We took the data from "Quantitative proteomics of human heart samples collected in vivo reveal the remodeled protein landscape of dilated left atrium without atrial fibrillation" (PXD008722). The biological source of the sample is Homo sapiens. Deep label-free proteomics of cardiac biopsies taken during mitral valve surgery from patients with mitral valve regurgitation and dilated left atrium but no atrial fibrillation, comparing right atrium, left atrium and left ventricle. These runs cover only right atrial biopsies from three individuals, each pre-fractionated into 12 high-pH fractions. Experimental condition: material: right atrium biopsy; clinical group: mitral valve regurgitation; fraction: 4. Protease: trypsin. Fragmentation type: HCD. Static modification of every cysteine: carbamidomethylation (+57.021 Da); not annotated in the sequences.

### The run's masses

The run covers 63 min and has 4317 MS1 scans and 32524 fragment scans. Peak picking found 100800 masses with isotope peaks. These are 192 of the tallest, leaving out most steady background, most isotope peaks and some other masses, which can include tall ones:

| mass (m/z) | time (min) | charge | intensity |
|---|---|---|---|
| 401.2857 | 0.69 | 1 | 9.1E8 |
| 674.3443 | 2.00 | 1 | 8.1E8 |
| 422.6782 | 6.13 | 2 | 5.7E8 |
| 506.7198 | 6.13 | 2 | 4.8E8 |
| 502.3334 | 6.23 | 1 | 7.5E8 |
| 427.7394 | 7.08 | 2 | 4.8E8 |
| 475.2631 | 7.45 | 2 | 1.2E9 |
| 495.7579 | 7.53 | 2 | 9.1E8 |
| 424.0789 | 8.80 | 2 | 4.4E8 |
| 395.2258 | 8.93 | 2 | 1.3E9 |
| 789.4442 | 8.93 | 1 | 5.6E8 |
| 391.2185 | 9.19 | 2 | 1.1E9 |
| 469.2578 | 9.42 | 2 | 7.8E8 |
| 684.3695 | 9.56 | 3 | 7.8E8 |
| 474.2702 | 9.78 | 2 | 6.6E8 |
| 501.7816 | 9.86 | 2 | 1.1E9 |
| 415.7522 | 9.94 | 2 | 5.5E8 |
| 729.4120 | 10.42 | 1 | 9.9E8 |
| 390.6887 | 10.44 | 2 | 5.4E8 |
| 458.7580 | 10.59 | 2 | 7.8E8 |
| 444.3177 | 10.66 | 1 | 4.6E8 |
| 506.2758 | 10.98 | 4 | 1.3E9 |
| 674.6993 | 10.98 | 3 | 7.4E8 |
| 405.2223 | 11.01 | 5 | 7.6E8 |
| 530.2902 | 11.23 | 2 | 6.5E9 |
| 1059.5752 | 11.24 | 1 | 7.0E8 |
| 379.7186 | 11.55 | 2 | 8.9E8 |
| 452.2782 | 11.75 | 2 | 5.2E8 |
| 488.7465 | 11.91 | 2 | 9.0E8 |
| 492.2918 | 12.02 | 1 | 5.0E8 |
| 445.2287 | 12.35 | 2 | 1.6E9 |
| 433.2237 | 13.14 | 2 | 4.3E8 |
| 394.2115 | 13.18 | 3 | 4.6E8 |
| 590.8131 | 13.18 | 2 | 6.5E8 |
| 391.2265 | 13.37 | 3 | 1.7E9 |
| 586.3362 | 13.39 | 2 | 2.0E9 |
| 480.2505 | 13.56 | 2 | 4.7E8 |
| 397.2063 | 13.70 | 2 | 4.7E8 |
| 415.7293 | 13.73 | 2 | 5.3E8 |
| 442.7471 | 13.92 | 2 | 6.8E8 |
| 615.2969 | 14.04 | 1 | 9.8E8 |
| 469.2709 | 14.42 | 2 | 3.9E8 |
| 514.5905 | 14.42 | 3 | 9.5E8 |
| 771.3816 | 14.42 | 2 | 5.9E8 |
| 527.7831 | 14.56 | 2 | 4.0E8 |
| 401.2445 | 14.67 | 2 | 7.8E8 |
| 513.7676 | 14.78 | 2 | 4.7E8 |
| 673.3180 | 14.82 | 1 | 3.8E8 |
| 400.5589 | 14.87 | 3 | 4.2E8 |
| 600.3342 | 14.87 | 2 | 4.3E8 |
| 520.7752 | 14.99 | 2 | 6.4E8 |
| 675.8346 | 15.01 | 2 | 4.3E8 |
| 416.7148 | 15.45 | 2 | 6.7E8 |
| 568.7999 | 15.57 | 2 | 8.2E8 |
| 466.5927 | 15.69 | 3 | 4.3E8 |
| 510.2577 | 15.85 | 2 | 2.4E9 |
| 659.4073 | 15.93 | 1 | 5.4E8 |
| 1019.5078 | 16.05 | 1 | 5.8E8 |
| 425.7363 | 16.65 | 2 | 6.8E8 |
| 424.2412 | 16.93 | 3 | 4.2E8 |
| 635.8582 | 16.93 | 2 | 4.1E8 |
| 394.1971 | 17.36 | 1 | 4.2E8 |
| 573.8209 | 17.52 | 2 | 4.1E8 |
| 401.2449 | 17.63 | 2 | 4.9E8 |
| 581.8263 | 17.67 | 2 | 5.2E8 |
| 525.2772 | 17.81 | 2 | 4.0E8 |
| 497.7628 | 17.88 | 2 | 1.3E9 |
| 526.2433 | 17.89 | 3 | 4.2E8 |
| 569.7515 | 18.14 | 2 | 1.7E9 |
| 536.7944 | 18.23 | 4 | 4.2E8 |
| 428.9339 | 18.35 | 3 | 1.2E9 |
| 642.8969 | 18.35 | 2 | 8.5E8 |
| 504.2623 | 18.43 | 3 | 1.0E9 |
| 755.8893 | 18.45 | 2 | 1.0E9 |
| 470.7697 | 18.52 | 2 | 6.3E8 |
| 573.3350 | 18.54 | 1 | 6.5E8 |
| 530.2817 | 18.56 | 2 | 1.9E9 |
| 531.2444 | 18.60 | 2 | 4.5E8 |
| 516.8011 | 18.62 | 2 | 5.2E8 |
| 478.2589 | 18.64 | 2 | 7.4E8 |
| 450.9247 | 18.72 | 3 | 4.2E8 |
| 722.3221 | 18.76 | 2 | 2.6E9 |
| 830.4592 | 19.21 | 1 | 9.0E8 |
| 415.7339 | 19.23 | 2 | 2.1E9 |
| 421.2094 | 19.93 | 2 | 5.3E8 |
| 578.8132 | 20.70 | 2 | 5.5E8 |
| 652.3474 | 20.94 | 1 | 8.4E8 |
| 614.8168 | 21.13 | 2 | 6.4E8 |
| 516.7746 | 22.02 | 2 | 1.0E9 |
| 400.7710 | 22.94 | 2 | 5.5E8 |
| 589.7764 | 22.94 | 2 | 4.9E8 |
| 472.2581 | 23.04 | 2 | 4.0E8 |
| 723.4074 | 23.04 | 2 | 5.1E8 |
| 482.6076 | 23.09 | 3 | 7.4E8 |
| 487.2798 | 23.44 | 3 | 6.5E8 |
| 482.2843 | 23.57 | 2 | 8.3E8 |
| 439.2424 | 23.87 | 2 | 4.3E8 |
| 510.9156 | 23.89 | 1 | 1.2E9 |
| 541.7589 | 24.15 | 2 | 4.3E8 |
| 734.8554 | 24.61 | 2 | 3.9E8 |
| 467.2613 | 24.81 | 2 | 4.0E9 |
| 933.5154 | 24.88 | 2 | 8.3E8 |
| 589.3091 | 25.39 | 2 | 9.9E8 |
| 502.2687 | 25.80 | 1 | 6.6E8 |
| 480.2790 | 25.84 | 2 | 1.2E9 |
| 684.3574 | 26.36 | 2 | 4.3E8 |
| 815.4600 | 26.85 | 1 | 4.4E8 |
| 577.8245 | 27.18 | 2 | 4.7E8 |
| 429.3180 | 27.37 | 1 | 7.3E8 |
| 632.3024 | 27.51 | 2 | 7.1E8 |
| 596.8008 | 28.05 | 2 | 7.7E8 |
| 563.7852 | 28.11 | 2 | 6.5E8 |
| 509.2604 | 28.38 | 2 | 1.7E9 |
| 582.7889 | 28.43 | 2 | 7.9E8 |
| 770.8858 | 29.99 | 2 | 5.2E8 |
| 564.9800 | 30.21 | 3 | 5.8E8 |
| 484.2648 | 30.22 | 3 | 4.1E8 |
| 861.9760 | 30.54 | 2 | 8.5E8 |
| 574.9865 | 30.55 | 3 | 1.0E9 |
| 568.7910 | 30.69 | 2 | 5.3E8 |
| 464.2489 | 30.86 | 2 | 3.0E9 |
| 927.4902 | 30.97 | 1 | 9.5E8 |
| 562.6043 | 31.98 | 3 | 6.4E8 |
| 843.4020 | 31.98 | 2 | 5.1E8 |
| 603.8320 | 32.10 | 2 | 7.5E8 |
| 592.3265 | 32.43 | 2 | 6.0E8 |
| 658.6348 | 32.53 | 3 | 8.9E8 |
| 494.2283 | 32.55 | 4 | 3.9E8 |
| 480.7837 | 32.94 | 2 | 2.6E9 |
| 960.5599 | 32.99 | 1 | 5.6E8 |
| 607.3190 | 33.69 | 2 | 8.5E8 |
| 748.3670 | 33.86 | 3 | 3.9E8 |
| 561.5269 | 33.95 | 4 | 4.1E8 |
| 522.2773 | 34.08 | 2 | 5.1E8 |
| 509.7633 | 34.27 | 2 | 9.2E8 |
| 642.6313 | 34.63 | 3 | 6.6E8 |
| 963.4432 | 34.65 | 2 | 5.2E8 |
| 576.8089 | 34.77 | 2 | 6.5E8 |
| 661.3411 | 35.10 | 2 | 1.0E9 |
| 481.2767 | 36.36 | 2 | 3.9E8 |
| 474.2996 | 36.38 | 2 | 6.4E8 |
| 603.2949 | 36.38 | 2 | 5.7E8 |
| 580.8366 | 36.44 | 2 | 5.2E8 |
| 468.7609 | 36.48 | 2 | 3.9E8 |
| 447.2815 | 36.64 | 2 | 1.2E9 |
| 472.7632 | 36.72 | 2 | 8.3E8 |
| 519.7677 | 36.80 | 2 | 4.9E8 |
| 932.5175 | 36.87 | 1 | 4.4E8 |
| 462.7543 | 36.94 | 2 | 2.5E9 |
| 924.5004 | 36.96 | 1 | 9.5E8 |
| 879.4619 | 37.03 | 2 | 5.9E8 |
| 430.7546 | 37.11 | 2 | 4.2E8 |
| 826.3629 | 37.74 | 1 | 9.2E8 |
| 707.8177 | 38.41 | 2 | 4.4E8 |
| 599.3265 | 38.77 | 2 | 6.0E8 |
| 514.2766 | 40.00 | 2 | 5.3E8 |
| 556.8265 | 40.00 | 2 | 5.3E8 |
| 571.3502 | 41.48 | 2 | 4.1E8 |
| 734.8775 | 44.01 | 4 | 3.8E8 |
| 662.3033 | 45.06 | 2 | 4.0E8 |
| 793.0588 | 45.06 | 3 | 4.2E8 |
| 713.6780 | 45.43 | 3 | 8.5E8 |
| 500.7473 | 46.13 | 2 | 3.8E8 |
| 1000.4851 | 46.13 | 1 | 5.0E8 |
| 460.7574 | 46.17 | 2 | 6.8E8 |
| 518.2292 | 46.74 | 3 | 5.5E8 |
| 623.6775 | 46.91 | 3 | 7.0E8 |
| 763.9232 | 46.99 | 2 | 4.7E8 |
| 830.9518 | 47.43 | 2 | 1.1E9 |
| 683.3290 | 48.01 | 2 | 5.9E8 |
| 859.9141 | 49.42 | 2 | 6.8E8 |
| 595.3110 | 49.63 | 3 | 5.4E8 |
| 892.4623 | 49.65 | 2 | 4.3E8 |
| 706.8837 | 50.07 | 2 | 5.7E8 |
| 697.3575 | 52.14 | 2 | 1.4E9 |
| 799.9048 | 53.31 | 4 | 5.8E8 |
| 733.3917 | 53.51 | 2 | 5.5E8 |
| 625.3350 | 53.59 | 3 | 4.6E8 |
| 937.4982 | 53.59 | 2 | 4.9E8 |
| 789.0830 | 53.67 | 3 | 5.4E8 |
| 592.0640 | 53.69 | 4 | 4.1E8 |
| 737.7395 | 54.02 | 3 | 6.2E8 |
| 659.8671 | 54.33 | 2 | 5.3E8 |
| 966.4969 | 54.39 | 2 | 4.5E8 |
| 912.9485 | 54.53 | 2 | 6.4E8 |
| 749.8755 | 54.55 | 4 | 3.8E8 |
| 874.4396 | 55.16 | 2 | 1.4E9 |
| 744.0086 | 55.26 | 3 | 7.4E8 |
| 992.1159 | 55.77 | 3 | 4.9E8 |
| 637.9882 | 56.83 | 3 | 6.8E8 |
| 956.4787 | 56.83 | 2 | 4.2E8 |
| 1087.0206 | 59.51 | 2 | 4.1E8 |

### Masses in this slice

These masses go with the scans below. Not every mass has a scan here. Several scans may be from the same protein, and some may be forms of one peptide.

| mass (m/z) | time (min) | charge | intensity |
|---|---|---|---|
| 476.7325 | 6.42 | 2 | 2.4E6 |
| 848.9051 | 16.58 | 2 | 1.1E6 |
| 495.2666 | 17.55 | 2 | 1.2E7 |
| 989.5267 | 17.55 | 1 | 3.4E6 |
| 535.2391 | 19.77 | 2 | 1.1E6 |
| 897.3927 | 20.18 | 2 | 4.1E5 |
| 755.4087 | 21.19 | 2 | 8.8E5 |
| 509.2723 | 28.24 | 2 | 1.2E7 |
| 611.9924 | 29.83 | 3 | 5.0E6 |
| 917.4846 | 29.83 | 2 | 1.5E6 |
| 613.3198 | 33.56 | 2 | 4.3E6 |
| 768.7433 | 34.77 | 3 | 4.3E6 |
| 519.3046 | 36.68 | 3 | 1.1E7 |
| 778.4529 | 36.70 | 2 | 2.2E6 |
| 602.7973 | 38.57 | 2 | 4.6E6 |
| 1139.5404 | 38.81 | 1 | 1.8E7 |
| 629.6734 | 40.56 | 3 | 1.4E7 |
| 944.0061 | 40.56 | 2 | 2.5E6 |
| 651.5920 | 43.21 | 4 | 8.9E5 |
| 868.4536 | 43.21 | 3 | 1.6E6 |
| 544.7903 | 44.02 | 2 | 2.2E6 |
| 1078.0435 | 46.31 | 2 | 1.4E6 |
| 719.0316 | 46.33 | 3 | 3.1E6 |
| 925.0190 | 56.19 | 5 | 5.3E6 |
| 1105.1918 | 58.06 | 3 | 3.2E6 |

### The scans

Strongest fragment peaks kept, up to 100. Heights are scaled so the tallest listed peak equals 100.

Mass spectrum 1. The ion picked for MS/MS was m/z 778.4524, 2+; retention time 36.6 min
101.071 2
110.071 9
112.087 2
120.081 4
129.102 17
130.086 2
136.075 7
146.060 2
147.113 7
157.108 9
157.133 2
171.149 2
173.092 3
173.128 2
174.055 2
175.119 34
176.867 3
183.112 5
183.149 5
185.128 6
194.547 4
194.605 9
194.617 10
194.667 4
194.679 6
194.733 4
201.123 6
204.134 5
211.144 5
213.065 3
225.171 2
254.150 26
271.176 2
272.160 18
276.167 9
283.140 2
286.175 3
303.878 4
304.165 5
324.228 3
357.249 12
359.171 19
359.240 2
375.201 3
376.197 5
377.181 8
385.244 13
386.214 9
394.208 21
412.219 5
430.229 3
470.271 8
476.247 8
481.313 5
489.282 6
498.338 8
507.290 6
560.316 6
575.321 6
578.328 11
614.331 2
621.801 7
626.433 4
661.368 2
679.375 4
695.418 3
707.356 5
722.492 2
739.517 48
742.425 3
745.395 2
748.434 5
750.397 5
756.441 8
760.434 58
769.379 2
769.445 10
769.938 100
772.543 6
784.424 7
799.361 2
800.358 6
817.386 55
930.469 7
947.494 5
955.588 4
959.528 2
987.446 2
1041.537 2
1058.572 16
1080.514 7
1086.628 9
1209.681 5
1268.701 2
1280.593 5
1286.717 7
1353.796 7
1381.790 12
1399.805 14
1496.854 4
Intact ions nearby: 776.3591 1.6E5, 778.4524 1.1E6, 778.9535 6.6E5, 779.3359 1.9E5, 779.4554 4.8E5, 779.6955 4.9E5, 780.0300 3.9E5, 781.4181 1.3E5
Interpreted peaks: 112.087 is immonium R-NH3 | 157.108 is y1-H2O | 157.133 is internal IA-CO | 175.119 is y1 | 183.149 is internal PI-CO | 185.128 is internal IA | 211.144 is internal PI | 271.176 is y2-NH3 | 324.228 is internal PIL | 470.271 is b4 | 481.313 is y4-NH3 | 498.338 is y4 | 626.433 is y5 | 722.492 is y6-NH3 | 739.517 is y6 | 769.445 is parent-H2O²⁺ | 769.938 is parent-NH3²⁺ | 800.358 is b7-NH3 | 817.386 is b7 | 930.469 is b8 | 955.588 is y8 | 1041.537 is b9-NH3 | 1058.572 is b9 | 1086.628 is y9 | 1268.701 is b11 | 1286.717 is y11 | 1353.796 is a12 | 1381.790 is b12 | 1399.805 is y12
ID: RIAEMTDIKPILR (almost certain, 99%)
Source protein: Presequence protease, mitochondrial (PITRM1, Q5JRX3)

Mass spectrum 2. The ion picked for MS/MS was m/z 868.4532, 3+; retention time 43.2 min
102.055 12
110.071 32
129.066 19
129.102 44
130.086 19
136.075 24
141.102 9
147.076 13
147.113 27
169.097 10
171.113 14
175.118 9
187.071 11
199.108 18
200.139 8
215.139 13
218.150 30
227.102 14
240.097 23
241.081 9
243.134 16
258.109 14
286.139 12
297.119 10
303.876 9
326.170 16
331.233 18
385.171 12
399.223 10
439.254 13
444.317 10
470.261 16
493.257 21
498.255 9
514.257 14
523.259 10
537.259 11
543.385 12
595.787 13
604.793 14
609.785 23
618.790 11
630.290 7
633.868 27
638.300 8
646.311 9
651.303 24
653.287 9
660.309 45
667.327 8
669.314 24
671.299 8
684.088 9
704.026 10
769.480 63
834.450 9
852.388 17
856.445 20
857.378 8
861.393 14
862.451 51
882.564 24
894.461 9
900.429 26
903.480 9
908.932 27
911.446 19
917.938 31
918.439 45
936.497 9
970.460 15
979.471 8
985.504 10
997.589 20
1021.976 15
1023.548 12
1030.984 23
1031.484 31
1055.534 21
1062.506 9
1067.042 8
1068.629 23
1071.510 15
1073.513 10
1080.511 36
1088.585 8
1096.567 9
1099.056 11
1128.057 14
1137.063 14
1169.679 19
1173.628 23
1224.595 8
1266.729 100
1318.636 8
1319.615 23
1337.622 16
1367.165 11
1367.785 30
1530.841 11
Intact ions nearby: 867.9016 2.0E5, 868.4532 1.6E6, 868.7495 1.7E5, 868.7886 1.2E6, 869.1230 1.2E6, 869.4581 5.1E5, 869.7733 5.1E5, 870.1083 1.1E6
Interpreted peaks: 102.055 is a1 | 110.071 is immonium H | 129.102 is y1-H2O | 130.086 is y1-NH3 | 136.075 is immonium Y | 147.113 is y1 | 171.113 is internal TP-CO | 187.071 is internal GE | 199.108 is internal TP | 200.139 is y2-H2O | 218.150 is y2 | 227.102 is internal PE | 240.097 is b2-H2O | 241.081 is b2-NH3 | 258.109 is b2 | 297.119 is b3-H2O | 326.170 is internal DLP | 331.233 is y3 | 385.171 is internal PTAD | 439.254 is internal LPEV | 444.317 is y4 | 498.255 is internal PTADL | 537.259 is b9²⁺ | 543.385 is y5 | 609.785 is b10-H2O²⁺ | 618.790 is b10²⁺ | 633.868 is y12²⁺ | 653.287 is b6-H2O | 660.309 is b11-H2O²⁺ | 669.314 is b11²⁺ | 671.299 is b6 | 769.480 is y7 | 834.450 is y15²⁺ | 852.388 is b15-H2O²⁺ | 861.393 is b15²⁺ | 862.451 is parent-H2O³⁺ | 882.564 is y8 | 894.461 is y16-NH3²⁺ | 908.932 is b16-H2O²⁺ | 917.938 is b16²⁺ | 918.439 is b8-H2O | 997.589 is y9 | 1021.976 is b18-H2O²⁺ | 1030.984 is b18²⁺ | 1031.484 is b18²⁺ isotope | 1068.629 is y10 | 1071.510 is b19-H2O²⁺ | 1073.513 is b9 | 1080.511 is b19²⁺ | 1128.057 is b20-H2O²⁺ | 1137.063 is b20²⁺ | 1169.679 is y11 | 1173.628 is y21²⁺ | 1266.729 is y12 | 1319.615 is b11-H2O | 1337.622 is b11 | 1367.785 is y13 | 1530.841 is y14
ID: EQGENIKHHYTPTADLPEVLLAK (almost certain, 99%)
Source protein: Nebulin-related-anchoring protein (NRAP, Q86VF7)

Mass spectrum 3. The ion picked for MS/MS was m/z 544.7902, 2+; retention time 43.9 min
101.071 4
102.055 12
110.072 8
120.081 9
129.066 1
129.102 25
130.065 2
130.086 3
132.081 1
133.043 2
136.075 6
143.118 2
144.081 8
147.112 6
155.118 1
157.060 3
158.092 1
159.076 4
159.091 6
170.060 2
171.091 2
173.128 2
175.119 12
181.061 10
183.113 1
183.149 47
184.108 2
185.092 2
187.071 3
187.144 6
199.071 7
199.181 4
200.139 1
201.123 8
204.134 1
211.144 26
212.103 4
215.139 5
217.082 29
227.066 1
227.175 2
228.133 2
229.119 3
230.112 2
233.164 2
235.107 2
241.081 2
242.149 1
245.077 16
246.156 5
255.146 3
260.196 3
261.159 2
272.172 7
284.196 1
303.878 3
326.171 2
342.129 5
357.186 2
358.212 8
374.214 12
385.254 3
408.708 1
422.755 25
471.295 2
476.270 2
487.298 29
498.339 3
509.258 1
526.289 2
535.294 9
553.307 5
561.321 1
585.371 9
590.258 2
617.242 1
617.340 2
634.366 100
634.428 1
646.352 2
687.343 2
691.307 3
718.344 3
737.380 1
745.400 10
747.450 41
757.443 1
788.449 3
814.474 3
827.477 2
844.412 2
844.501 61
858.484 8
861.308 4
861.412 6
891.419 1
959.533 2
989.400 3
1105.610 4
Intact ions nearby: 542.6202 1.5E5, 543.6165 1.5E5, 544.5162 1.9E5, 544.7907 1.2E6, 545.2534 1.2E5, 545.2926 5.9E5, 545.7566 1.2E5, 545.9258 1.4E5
Interpreted peaks: 101.071 is immonium Q | 102.055 is immonium E | 120.081 is immonium F | 158.092 is y1-NH3 | 175.119 is y1 | 183.149 is internal PL-CO | 211.144 is internal PL | 217.082 is a2 | 227.066 is b2-H2O | 233.164 is internal LF-CO | 242.149 is internal LQ | 245.077 is b2 | 246.156 is y2 | 261.159 is internal LF | 342.129 is b3 | 357.186 is y3-NH3 | 358.212 is internal PLF | 374.214 is y3 | 422.755 is y7²⁺ | 471.295 is internal PLFL | 487.298 is y4 | 617.340 is y5-NH3 | 634.366 is y5 | 747.450 is y6 | 827.477 is y7-NH3 | 844.501 is y7
ID: DEPLFLQAR (almost certain, 99%)
Source protein: Nebulin-related-anchoring protein (NRAP, Q86VF7)

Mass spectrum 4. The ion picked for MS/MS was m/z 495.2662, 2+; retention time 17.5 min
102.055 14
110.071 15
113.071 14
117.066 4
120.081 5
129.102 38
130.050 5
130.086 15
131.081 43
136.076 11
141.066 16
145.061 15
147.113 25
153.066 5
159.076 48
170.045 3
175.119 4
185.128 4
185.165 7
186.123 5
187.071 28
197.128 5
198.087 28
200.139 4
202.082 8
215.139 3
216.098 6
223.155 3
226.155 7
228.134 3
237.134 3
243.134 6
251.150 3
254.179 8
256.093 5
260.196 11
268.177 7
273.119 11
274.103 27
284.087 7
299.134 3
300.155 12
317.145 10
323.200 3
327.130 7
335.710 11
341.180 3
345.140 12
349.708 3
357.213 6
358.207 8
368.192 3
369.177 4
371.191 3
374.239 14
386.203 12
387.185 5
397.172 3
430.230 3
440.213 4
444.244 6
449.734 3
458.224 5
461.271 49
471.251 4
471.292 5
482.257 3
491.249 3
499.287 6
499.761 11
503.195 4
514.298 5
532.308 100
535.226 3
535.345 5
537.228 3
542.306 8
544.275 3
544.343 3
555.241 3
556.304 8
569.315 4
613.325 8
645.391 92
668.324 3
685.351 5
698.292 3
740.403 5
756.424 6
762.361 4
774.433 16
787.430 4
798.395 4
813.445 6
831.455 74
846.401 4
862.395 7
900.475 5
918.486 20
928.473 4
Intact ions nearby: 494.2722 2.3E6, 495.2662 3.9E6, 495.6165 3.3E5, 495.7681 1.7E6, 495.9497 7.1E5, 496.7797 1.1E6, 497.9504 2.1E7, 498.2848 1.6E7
Interpreted peaks: 102.055 is immonium E | 117.066 is internal SG-CO | 129.102 is y1-H2O | 130.086 is y1-NH3 | 131.081 is a2 | 141.066 is b2-H2O | 145.061 is internal SG | 147.113 is y1 | 159.076 is b2 | 185.128 is internal LA | 187.071 is internal GE | 198.087 is b3-H2O | 200.139 is internal NI-CO | 202.082 is internal SN | 215.139 is internal EL-CO | 216.098 is b3 | 228.134 is internal NI | 243.134 is internal EL | 256.093 is internal SGE-H2O | 260.196 is y2 | 273.119 is internal ASN | 274.103 is internal SGE | 300.155 is internal GEL | 317.145 is a4 | 323.200 is y6²⁺ | 327.130 is b4-H2O | 345.140 is b4 | 357.213 is y3-NH3 | 371.191 is internal GELA | 374.239 is y3 | 386.203 is internal LASN | 387.185 is internal SGEL | 430.230 is a5 | 440.213 is b5-H2O | 444.244 is y4-NH3 | 458.224 is b5 | 461.271 is y4 | 514.298 is y5-H2O | 532.308 is y5 | 645.391 is y6 | 756.424 is y7-H2O | 774.433 is y7 | 813.445 is y8-H2O | 831.455 is y8 | 900.475 is y9-H2O | 918.486 is y9
ID: ASGELASNIK (almost certain, 99%)
Source protein: Nebulin-related-anchoring protein (NRAP, Q86VF7)

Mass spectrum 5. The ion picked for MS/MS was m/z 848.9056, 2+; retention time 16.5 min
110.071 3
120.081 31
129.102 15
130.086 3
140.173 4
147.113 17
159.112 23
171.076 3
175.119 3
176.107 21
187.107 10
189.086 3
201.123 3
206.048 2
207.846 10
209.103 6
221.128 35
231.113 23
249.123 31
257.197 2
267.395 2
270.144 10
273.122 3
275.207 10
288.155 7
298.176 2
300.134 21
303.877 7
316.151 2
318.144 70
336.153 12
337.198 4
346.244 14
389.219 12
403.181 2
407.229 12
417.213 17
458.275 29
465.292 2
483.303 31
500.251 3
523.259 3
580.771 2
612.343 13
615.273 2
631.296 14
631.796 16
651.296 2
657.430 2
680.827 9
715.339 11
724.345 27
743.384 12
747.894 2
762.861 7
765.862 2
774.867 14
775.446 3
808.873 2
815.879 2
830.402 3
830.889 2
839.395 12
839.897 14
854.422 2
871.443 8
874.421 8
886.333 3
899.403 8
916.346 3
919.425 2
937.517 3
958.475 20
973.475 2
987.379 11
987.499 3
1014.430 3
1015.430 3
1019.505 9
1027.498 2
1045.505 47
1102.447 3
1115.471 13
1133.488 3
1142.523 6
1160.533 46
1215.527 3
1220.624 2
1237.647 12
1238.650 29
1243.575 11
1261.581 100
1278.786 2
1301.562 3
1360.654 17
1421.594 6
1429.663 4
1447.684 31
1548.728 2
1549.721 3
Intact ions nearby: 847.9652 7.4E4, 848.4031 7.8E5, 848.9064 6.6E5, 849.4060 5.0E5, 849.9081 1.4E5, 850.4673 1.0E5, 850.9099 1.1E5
Interpreted peaks: 110.071 is immonium H | 120.081 is immonium F | 129.102 is y1-H2O | 130.086 is y1-NH3 | 147.113 is y1 | 159.112 is internal SV-CO | 171.076 is internal TS-H2O | 187.107 is internal SV | 189.086 is internal TS | 201.123 is internal VT | 209.103 is internal HA | 221.128 is a2 | 231.113 is b2-H2O | 249.123 is b2 | 257.197 is y2-H2O | 270.144 is internal TSV-H2O | 275.207 is y2 | 288.155 is internal TSV | 316.151 is internal VTD | 318.144 is b3-H2O | 336.153 is b3 | 337.198 is internal HAK | 346.244 is y3 | 403.181 is internal SVTD | 417.213 is b4-H2O | 465.292 is y4-H2O | 483.303 is y4 | 523.259 is y9²⁺ | 580.771 is y10²⁺ | 612.343 is y5 | 631.296 is y11²⁺ | 631.796 is y11²⁺ isotope | 651.296 is b6 | 680.827 is y12²⁺ | 715.339 is y13-H2O²⁺ | 724.345 is y13²⁺ | 743.384 is y6 | 765.862 is y14-H2O²⁺ | 774.867 is y14²⁺ | 839.395 is parent-H2O²⁺ | 839.897 is parent-H2O²⁺ isotope | 854.422 is y7-NH3 | 871.443 is y7 | 958.475 is y8 | 1027.498 is y9-H2O | 1045.505 is y9 | 1142.523 is y10-H2O | 1160.533 is y10 | 1243.575 is y11-H2O | 1261.581 is y11 | 1360.654 is y12 | 1421.594 is b13 | 1429.663 is y13-H2O | 1447.684 is y13 | 1548.728 is y14 | 1549.721 is y14 isotope
ID: FTSVTDSSQMEHAKK isolated at M+1 (almost certain, 99%)
Source protein: Nebulin-related-anchoring protein (NRAP, Q86VF7)

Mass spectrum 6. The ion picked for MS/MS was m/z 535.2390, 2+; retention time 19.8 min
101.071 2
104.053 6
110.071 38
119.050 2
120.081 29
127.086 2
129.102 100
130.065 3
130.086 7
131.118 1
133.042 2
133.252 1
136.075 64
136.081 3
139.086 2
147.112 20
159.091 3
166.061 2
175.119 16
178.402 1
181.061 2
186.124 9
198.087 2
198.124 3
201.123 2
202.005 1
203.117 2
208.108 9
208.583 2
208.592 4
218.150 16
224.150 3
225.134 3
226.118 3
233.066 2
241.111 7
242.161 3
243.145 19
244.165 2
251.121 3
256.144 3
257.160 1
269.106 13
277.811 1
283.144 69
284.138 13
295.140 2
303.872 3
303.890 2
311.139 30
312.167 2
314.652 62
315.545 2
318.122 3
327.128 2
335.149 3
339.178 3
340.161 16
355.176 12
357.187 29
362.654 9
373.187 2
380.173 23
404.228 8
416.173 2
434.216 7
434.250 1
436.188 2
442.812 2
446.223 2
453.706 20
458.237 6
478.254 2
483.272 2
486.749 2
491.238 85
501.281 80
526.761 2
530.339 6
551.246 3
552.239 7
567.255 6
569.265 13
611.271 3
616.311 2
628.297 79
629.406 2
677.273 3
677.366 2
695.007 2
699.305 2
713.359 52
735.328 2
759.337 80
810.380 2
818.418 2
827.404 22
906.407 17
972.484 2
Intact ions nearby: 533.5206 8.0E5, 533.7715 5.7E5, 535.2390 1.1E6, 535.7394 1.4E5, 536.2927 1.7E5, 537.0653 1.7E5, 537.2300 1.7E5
Interpreted peaks: 104.053 is immonium M | 110.071 is immonium H | 120.081 is immonium F | 133.042 is immonium C(cam) | 136.075 is immonium Y | 175.119 is y1 | 241.111 is internal MH-CO | 269.106 is internal MH | 283.144 is a2 | 311.139 is b2 | 314.652 is y5²⁺ | 318.122 is y2-NH3 | 335.149 is y2 | 380.173 is y6²⁺ | 416.173 is internal FMH | 434.216 is y3 | 453.706 is y7²⁺ | 491.238 is y4 | 611.271 is y5-NH3 | 628.297 is y5 | 735.328 is b6 | 759.337 is y6 | 906.407 is y7
ID: YFMHGVCR (almost certain, 99%)
Source protein: E3 ubiquitin-protein ligase makorin-2 (MKRN2, Q9H000)

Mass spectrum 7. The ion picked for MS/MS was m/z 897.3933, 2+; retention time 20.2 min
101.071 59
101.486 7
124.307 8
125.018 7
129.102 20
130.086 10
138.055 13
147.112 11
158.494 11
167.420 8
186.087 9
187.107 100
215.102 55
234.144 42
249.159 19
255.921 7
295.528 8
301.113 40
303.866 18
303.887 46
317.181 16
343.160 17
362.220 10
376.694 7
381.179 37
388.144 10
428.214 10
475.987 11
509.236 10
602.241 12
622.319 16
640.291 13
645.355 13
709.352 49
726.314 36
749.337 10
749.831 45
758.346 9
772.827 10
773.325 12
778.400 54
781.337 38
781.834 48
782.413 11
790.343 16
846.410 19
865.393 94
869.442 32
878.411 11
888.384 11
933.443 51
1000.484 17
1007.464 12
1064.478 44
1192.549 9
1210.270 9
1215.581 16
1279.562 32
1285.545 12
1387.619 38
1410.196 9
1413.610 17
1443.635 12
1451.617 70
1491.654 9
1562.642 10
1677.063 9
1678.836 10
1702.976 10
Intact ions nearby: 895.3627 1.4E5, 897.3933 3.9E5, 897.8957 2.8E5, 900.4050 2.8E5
Interpreted peaks: 101.071 is immonium Q | 129.102 is y1-H2O | 130.086 is y1-NH3 | 147.112 is y1 | 186.087 is internal QG | 187.107 is a2 | 215.102 is b2 | 234.144 is y2 | 301.113 is internal QGD | 317.181 is y3-CH4SO | 343.160 is b3 | 381.179 is y3 | 388.144 is internal QGDS | 509.236 is y4 | 602.241 is b6 | 622.319 is y5 | 640.291 is y11²⁺ | 645.355 is y6-CH4SO | 709.352 is y6 | 726.314 is y13²⁺ | 758.346 is y14-CH4SO²⁺ | 781.337 is y14-H2O²⁺ | 781.834 is y14-NH3²⁺ | 782.413 is y7-CH4SO | 790.343 is y14²⁺ | 846.410 is y7 | 865.393 is parent-CH4SO²⁺ | 869.442 is y8-CH4SO | 888.384 is parent-H2O²⁺ | 933.443 is y8 | 1000.484 is y9-CH4SO | 1064.478 is y9 | 1192.549 is y10 | 1215.581 is y11-CH4SO | 1279.562 is y11 | 1285.545 is b12 | 1387.619 is y13-CH4SO | 1413.610 is b13 | 1451.617 is y13 | 1562.642 is y14-NH3
ID: DVQGDSQMSHSLQM(ox)SK (almost certain, 99%)
Source protein: Nebulin-related-anchoring protein (NRAP, Q86VF7)

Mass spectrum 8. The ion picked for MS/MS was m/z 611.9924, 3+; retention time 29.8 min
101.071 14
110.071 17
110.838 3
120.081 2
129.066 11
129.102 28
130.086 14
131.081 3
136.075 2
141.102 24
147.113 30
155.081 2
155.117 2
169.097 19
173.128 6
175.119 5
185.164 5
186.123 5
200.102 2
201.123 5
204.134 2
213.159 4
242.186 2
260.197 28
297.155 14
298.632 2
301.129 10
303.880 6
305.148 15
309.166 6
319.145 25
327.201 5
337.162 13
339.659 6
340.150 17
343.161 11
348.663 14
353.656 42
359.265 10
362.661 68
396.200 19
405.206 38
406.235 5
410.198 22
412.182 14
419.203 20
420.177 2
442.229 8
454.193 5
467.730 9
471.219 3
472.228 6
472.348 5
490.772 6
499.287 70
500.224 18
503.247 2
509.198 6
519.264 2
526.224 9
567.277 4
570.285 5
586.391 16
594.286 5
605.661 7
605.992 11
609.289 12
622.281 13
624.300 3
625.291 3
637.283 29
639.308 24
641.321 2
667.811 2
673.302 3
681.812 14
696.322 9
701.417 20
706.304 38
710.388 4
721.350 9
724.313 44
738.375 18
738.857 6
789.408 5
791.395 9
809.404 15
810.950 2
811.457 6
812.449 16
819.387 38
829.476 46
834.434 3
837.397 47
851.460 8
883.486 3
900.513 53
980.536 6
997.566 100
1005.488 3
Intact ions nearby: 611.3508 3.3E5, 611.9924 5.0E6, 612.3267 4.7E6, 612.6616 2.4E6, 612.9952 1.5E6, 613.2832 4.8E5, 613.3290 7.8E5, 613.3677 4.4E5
Interpreted peaks: 101.071 is a2 | 110.071 is immonium H | 129.066 is b2 | 129.102 is y1-H2O | 130.086 is y1-NH3 | 136.075 is immonium Y | 141.102 is internal PA-CO | 147.113 is y1 | 169.097 is internal PA | 173.128 is internal SL-CO | 185.164 is internal LV-CO | 200.102 is b3 | 201.123 is internal SL | 213.159 is internal LV | 242.186 is y2-H2O | 260.197 is y2 | 297.155 is internal PAQ | 301.129 is internal HY | 309.166 is a4 | 319.145 is b6²⁺ | 327.201 is internal NLV | 337.162 is b4 | 343.161 is internal DNL | 353.656 is b7-H2O²⁺ | 359.265 is y3 | 362.661 is b7²⁺ | 406.235 is y7-H2O²⁺ | 410.198 is b8-H2O²⁺ | 412.182 is internal PAQD | 419.203 is b8²⁺ | 442.229 is internal DNLV | 467.730 is b9²⁺ | 471.219 is internal QDNL | 472.228 is a5 | 472.348 is y4 | 490.772 is y9-NH3²⁺ | 499.287 is y9²⁺ | 500.224 is b5 | 503.247 is b10²⁺ | 526.224 is internal PAQDN | 567.277 is b11²⁺ | 586.391 is y5 | 605.992 is parent-H2O³⁺ | 609.289 is a6 | 637.283 is b6 | 639.308 is internal PAQDNL | 673.302 is b13-NH3²⁺ | 681.812 is b13²⁺ | 696.322 is a7 | 701.417 is y6 | 706.304 is b7-H2O | 724.313 is b7 | 809.404 is a8 | 812.449 is y7-NH3 | 819.387 is b8-H2O | 829.476 is y7 | 837.397 is b8 | 883.486 is y8-NH3 | 900.513 is y8 | 980.536 is y9-NH3 | 997.566 is y9 | 1005.488 is b10
ID: GAAHYHSLPAQDNLVLK (almost certain, 99%)
Source protein: Nebulin-related-anchoring protein (NRAP, Q86VF7)

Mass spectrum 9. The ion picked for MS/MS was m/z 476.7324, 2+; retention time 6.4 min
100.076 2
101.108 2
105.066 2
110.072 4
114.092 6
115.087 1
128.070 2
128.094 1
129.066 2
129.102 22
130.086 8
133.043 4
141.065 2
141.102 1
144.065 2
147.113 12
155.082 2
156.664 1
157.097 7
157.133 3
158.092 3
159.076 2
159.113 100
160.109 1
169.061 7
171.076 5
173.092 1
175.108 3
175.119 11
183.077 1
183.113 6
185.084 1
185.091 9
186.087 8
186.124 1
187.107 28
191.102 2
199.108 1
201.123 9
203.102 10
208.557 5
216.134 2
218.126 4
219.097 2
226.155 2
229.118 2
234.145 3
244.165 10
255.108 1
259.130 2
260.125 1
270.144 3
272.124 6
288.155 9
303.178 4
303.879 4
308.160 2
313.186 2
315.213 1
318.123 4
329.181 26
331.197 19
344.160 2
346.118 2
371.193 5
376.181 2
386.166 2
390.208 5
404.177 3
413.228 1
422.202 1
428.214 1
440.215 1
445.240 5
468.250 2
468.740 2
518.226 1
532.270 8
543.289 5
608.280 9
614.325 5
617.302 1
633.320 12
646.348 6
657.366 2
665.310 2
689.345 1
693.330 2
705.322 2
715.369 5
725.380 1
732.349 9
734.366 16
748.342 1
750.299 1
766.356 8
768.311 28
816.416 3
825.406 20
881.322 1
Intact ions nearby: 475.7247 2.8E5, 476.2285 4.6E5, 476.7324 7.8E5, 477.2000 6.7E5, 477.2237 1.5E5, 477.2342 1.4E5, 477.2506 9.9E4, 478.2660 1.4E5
Interpreted peaks: 101.108 is immonium K | 129.102 is y1-H2O | 130.086 is y1-NH3 | 147.113 is y1 | 159.113 is a2 | 187.107 is b2 | 216.134 is y2-H2O | 234.145 is y2 | 270.144 is b3-H2O | 288.155 is b3 | 404.177 is internal TSSQ | 665.310 is y6 | 748.342 is y7-H2O | 766.356 is y7
ID: VSTSSQESK (less likely, 35%)
Source protein: Zinc finger CCCH domain-containing protein 14 (ZC3H14, Q6PJT7), if the peptide is right

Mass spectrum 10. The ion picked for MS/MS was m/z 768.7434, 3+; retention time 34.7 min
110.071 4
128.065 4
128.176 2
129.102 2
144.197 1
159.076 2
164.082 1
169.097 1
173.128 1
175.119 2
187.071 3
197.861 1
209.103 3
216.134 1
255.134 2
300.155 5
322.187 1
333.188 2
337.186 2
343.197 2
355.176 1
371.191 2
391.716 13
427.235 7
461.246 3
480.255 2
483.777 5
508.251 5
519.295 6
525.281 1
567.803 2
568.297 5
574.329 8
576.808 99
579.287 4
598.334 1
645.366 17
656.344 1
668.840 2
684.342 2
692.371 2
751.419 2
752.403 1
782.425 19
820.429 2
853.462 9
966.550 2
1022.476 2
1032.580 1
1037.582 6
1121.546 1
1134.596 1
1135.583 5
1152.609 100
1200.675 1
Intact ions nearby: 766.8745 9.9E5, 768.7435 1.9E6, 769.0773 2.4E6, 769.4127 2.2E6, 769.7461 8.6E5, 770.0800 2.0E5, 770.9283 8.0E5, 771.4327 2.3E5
Interpreted peaks: 110.071 is immonium H | 129.102 is y1-H2O | 322.187 is internal LAH | 371.191 is internal QIE | 391.716 is y6²⁺ | 427.235 is y7²⁺ | 480.255 is b8-NH3²⁺ | 483.777 is y8²⁺ | 579.287 is b5 | 645.366 is y5 | 782.425 is y6 | 853.462 is y7 | 966.550 is y8
ID: LAEQHRQIEETLAHFHLTK isolated at M+3 (highly likely, 85%)
Source protein: Hexokinase-1 (HK1, P19367)

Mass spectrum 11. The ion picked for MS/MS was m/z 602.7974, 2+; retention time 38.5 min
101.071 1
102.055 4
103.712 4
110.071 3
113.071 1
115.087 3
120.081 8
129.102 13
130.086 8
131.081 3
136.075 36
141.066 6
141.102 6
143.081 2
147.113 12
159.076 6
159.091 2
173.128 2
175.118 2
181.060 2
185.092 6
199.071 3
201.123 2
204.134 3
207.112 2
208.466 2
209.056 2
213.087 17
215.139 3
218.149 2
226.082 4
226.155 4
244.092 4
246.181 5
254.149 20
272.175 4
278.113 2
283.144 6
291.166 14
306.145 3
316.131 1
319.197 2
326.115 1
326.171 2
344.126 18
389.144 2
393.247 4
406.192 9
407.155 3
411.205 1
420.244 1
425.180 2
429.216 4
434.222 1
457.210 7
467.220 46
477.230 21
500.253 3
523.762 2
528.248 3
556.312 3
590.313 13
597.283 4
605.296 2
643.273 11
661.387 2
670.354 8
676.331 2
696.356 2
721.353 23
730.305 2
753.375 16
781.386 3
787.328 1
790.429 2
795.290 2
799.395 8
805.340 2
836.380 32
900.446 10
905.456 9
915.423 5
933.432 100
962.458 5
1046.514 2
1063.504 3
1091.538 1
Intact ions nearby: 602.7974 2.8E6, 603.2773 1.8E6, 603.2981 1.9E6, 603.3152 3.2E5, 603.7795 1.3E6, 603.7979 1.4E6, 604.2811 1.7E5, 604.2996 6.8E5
Interpreted peaks: 129.102 is y1-H2O | 130.086 is y1-NH3 | 131.081 is a2 | 141.066 is b2-H2O | 147.113 is y1 | 159.076 is b2 | 185.092 is internal PD-CO | 204.134 is y2 | 213.087 is internal PD | 215.139 is internal TI | 254.149 is b3-H2O | 291.166 is y3 | 326.171 is internal IPD | 344.126 is internal PDM | 406.192 is y4 | 457.210 is internal IPDM | 467.220 is y9²⁺ | 477.230 is y5 | 523.762 is y10²⁺ | 528.248 is internal PDMIA | 590.313 is y6 | 643.273 is internal PDMIAD | 721.353 is y7 | 781.386 is b8-H2O | 799.395 is b8 | 836.380 is y8 | 915.423 is y9-H2O | 933.432 is y9 | 1046.514 is y10
ID: GTIPDMIADSGK (almost certain, 99%)
Source protein: NEDD8-activating enzyme E1 regulatory subunit (NAE1, Q13564)
Looks chimeric with: AAYFGVYDTAK (2+, m/z 603.30): 143.081 is b2 | 218.149 is y2 | 306.145 is b3 | 319.197 is y3 | 434.222 is y4 | 597.283 is y5 | 696.356 is y6 | 753.375 is y7 | 900.446 is y8 | 1063.504 is y9

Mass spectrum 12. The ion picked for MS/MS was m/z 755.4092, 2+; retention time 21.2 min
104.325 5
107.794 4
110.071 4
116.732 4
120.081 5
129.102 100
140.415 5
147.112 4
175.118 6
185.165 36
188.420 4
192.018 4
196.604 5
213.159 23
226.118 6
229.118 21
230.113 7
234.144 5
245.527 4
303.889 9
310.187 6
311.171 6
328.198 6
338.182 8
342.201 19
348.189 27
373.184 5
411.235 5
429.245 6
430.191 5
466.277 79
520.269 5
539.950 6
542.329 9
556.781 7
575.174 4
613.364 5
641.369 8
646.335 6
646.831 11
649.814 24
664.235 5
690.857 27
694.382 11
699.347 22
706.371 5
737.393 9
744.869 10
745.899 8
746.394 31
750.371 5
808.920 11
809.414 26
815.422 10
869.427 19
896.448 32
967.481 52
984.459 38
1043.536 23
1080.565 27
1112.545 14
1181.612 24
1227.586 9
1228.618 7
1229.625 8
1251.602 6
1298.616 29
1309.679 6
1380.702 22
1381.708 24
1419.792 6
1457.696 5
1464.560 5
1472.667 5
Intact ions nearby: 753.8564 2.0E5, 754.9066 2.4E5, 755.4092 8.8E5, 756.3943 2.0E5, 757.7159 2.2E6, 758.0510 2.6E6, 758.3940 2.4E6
Interpreted peaks: 129.102 is y1-H2O | 147.112 is y1 | 229.118 is internal DL | 230.113 is internal QT | 310.187 is b3-H2O | 311.171 is b3-NH3 | 328.198 is b3 | 411.235 is b4-H2O | 429.245 is b4 | 466.277 is y3 | 542.329 is b5 | 613.364 is b6 | 646.335 is y11-H2O²⁺ | 646.831 is y11-NH3²⁺ | 690.857 is y12²⁺ | 694.382 is y5 | 745.899 is parent-H2O²⁺ | 746.394 is parent-NH3²⁺ | 809.414 is y6 | 815.422 is b8 | 896.448 is y7 | 967.481 is y8 | 1043.536 is b10 | 1080.565 is y9 | 1181.612 is y10 | 1309.679 is y11 | 1380.702 is y12 | 1381.708 is y12 isotope
ID: KAQTLASDLDYRK isolated at M+1 (almost certain, 99%)
Source protein: Nebulin-related-anchoring protein (NRAP, Q86VF7)

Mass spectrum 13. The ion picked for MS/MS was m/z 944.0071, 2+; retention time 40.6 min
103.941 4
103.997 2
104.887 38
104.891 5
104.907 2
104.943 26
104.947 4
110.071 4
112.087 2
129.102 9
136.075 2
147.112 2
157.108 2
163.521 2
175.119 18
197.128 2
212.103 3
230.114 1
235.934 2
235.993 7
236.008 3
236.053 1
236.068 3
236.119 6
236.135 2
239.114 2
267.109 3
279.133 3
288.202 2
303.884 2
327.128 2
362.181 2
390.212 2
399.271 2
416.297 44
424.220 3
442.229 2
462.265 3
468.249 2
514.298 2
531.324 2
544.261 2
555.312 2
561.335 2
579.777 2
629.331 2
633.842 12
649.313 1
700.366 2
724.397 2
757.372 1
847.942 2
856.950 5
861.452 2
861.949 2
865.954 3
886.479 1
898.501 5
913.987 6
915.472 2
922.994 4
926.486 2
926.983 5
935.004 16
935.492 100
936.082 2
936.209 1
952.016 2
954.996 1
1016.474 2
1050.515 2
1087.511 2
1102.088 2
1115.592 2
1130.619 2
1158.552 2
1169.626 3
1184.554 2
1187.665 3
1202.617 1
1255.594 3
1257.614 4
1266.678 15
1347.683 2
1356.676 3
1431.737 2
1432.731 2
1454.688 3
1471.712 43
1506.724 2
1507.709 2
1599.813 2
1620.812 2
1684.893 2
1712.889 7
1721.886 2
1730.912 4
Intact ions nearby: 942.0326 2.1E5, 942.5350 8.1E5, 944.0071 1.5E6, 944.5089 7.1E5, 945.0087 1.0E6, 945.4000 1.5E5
Interpreted peaks: 112.087 is immonium R-NH3 | 157.108 is y1-H2O | 175.119 is y1 | 288.202 is y2 | 399.271 is y3-NH3 | 416.297 is y3 | 514.298 is y4-NH3 | 531.324 is y4 | 544.261 is b11²⁺ | 579.777 is b12²⁺ | 757.372 is b7 | 847.942 is b17-H2O²⁺ | 856.950 is b17²⁺ | 865.954 is y17²⁺ | 935.004 is parent-H2O²⁺ | 935.492 is parent-NH3²⁺ | 1016.474 is b10 | 1087.511 is b11 | 1130.619 is y11 | 1158.552 is b12 | 1187.665 is y12 | 1257.614 is b13 | 1347.683 is y13 | 1356.676 is b14 | 1454.688 is b15-NH3 | 1471.712 is b15 | 1599.813 is b16 | 1684.893 is a17 | 1712.889 is b17 | 1730.912 is y17
ID: RAAQLCGAGMAAVVDKIR (almost certain, 99%)
Source protein: Hexokinase-1 (HK1, P19367)

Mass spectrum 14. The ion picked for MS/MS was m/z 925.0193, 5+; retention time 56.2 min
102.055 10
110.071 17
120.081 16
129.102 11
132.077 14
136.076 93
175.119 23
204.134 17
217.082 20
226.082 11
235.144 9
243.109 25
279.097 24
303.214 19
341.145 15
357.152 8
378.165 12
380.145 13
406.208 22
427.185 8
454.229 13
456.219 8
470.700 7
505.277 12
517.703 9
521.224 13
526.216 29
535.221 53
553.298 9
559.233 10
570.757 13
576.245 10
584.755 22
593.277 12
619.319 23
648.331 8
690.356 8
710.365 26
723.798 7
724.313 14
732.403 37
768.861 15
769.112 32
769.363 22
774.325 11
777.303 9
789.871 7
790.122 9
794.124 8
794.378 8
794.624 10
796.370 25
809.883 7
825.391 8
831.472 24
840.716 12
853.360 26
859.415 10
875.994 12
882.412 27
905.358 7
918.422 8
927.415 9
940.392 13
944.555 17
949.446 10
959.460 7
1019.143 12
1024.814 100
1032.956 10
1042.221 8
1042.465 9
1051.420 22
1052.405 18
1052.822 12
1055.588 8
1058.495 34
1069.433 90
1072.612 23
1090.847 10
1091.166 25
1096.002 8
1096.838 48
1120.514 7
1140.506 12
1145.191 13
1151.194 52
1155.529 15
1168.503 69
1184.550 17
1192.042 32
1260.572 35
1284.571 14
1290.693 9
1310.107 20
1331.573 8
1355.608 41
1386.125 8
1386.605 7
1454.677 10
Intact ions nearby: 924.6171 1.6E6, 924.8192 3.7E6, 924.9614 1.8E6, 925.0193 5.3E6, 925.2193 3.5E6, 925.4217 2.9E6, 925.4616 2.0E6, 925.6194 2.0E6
Interpreted peaks: 102.055 is immonium E | 110.071 is immonium H | 120.081 is immonium F | 136.076 is immonium Y | 175.119 is y1 | 217.082 is internal ES | 226.082 is b2-NH3 | 243.109 is b2 | 279.097 is internal YD | 303.214 is y2 | 341.145 is internal PEN | 357.152 is b3 | 378.165 is internal VYD | 380.145 is internal YDT | 427.185 is b7²⁺ | 454.229 is internal PENI | 456.219 is b4 | 470.700 is b8²⁺ | 526.216 is b9-H2O²⁺ | 535.221 is b9²⁺ | 553.298 is internal PENIV | 584.755 is b10²⁺ | 593.277 is b5 | 690.356 is internal PENIVH | 710.365 is y5 | 723.798 is b12²⁺ | 724.313 is b6 | 774.325 is b13²⁺ | 796.370 is y13²⁺ | 825.391 is y6 | 840.716 is y22³⁺ | 853.360 is b7 | 882.412 is y7 | 927.415 is y15²⁺ | 940.392 is b8 | 949.446 is y25³⁺ | 1024.814 is y27³⁺ | 1051.420 is b9-H2O | 1052.405 is b9-NH3 | 1058.495 is y28³⁺ | 1069.433 is b9 | 1096.838 is y29³⁺ | 1140.506 is a10 | 1151.194 is y30³⁺ | 1155.529 is y9 | 1168.503 is b10 | 1192.042 is y21²⁺ | 1260.572 is y22²⁺ | 1284.571 is y10 | 1310.107 is y23²⁺ | 1331.573 is b11 | 1355.608 is y11 | 1454.677 is y12
ID: NQNVHMESEVYDTPENIVHGSGSQLFDHVAECLGDFMEKR isolated at M+2 (highly likely, 95%)
Source protein: Hexokinase-1 (HK1, P19367)

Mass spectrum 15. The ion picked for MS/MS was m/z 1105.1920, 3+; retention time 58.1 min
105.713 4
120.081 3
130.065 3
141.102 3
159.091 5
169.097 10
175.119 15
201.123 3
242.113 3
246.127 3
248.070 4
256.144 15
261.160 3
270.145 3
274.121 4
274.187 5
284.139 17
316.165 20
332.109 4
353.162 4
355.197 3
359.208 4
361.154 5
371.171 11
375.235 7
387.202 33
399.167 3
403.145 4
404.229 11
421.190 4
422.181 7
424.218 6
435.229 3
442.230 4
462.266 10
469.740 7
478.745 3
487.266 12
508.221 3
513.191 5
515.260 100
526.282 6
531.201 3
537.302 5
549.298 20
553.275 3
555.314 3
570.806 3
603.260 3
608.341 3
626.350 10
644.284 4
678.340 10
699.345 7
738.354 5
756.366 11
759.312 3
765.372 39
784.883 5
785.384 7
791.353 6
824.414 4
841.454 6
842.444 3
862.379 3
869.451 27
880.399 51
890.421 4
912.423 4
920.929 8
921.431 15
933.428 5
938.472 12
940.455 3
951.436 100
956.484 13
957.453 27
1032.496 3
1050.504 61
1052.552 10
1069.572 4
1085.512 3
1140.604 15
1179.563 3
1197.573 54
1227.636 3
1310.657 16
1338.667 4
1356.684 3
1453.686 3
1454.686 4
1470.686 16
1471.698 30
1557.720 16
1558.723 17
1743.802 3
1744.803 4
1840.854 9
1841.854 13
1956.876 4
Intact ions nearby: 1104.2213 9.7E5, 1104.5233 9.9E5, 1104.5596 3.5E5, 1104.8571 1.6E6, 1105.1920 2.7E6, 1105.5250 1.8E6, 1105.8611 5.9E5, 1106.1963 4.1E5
Interpreted peaks: nothing assigned
ID: unassigned

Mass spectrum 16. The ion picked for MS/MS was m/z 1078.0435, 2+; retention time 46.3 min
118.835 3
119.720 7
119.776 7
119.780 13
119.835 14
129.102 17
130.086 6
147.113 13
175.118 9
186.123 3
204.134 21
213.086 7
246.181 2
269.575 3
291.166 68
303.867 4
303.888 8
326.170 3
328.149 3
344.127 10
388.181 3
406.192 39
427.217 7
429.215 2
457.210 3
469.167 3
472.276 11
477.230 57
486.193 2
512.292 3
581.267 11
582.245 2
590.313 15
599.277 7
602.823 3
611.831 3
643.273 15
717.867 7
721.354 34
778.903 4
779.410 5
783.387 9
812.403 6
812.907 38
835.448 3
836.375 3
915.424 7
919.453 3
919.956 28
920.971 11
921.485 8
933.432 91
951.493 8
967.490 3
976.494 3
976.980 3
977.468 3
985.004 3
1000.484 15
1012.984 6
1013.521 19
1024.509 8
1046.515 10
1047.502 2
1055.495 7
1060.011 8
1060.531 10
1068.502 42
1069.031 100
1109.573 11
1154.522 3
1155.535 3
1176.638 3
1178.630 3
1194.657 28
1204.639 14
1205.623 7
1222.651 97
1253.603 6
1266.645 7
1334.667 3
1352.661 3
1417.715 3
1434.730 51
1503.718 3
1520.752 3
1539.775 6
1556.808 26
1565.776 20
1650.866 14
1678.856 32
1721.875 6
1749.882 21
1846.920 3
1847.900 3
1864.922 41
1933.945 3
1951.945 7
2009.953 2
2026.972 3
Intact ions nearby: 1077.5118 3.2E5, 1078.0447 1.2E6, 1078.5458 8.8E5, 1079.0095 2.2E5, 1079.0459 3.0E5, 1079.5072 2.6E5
Against scan 11, the neutral mass is about 950.49 Da heavier. Shared peaks include scan 11's y3, y4, y5, y6, y7, y8, y9 and y10. Moved by the same mass: scan 11's b2 to 1109.573 (b11 here), b8 to 1749.882 (b17 here).
Interpreted peaks: 129.102 is y1-H2O | 130.086 is y1-NH3 | 147.113 is y1 | 186.123 is y2-H2O | 204.134 is y2 | 213.086 is internal PD | 291.166 is y3 | 326.170 is internal IPD | 344.127 is internal PDM | 388.181 is y4-H2O | 406.192 is y4 | 427.217 is internal TIPD | 457.210 is internal IPDM | 469.167 is b5-NH3 | 477.230 is y5 | 486.193 is b5 | 581.267 is b6-H2O | 582.245 is b6-NH3 | 590.313 is y6 | 599.277 is b6 | 602.823 is b12-H2O²⁺ | 611.831 is b12²⁺ | 643.273 is internal PDMIAD | 717.867 is b14²⁺ | 721.354 is y7 | 778.903 is y15²⁺ | 779.410 is y15²⁺ isotope | 783.387 is b15²⁺ | 835.448 is y16²⁺ | 836.375 is y8 | 915.424 is y9-H2O | 933.432 is y9 | 951.493 is b9 | 985.004 is y19²⁺ | 1013.521 is y20²⁺ | 1046.515 is y10 | 1069.031 is parent-H2O²⁺ | 1109.573 is b11 | 1194.657 is a12 | 1204.639 is b12-H2O | 1205.623 is b12-NH3 | 1222.651 is b12 | 1417.715 is b14-NH3 | 1434.730 is b14 | 1539.775 is y15-NH3 | 1556.808 is y15 | 1565.776 is b15 | 1650.866 is a16 | 1678.856 is b16 | 1749.882 is b17 | 1846.920 is b18-H2O | 1847.900 is b18-NH3 | 1864.922 is b18 | 1933.945 is b19-H2O | 1951.945 is b19
ID: EGQGNLPVRGTIPDMIADSGK (almost certain, 99%)
Source protein: NEDD8-activating enzyme E1 regulatory subunit (NAE1, Q13564)

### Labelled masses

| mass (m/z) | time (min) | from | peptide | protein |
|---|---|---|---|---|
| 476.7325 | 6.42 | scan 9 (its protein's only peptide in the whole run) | VSTSSQESK (only a guess) | ZC3H14, if the peptide is right (rests on one peptide) |
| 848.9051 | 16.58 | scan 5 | FTSVTDSSQMEHAKK isolated at M+1 | NRAP |
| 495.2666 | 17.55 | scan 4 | ASGELASNIK | NRAP |
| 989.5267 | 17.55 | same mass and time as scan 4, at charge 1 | ASGELASNIK | NRAP |
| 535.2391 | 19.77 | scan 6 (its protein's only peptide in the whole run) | YFMHGVCR | MKRN2 (rests on one peptide) |
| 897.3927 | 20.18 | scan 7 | DVQGDSQMSHSLQM(ox)SK | NRAP |
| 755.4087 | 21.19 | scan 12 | KAQTLASDLDYRK isolated at M+1 | NRAP |
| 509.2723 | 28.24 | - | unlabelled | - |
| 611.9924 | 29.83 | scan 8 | GAAHYHSLPAQDNLVLK | NRAP |
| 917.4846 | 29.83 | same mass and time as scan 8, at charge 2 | GAAHYHSLPAQDNLVLK | NRAP |
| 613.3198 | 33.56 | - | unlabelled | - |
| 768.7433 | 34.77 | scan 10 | LAEQHRQIEETLAHFHLTK isolated at M+3 | HK1 |
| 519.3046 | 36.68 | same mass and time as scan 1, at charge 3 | RIAEMTDIKPILR | PITRM1 |
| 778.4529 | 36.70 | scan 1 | RIAEMTDIKPILR | PITRM1 |
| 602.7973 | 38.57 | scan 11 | GTIPDMIADSGK | NAE1 |
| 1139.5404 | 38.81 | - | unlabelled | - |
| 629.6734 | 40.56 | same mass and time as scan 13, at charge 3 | RAAQLCGAGMAAVVDKIR | HK1 |
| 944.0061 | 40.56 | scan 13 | RAAQLCGAGMAAVVDKIR | HK1 |
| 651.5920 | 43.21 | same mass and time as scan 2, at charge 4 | EQGENIKHHYTPTADLPEVLLAK | NRAP |
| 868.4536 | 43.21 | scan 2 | EQGENIKHHYTPTADLPEVLLAK | NRAP |
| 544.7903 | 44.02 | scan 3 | DEPLFLQAR | NRAP |
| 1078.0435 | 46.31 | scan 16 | EGQGNLPVRGTIPDMIADSGK | NAE1 |
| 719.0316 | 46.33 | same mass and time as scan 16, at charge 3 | EGQGNLPVRGTIPDMIADSGK | NAE1 |
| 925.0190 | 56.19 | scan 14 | NQNVHMESEVYDTPENIVHGSGSQLFDHVAECLGDFMEKR isolated at M+2 | HK1 |
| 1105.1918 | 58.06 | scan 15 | unlabelled | - |

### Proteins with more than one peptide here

- Scans 2, 3, 4, 5, 7, 8 and 12: 7 peptides of Nebulin-related-anchoring protein (NRAP, Q86VF7). These scans cover residues 343-359, 573-582, 642-654, 727-741, 767-775, 838-853 and 996-1018 of its 1730 residues.
- Scans 10, 13 and 14: 3 peptides of Hexokinase-1 (HK1, P19367). These scans cover residues 102-141, 463-481 and 829-846 of its 917 residues.
- Scans 11 and 16: 2 peptides of NEDD8-activating enzyme E1 regulatory subunit (NAE1, Q13564). These scans cover residues 318-338 of its 534 residues.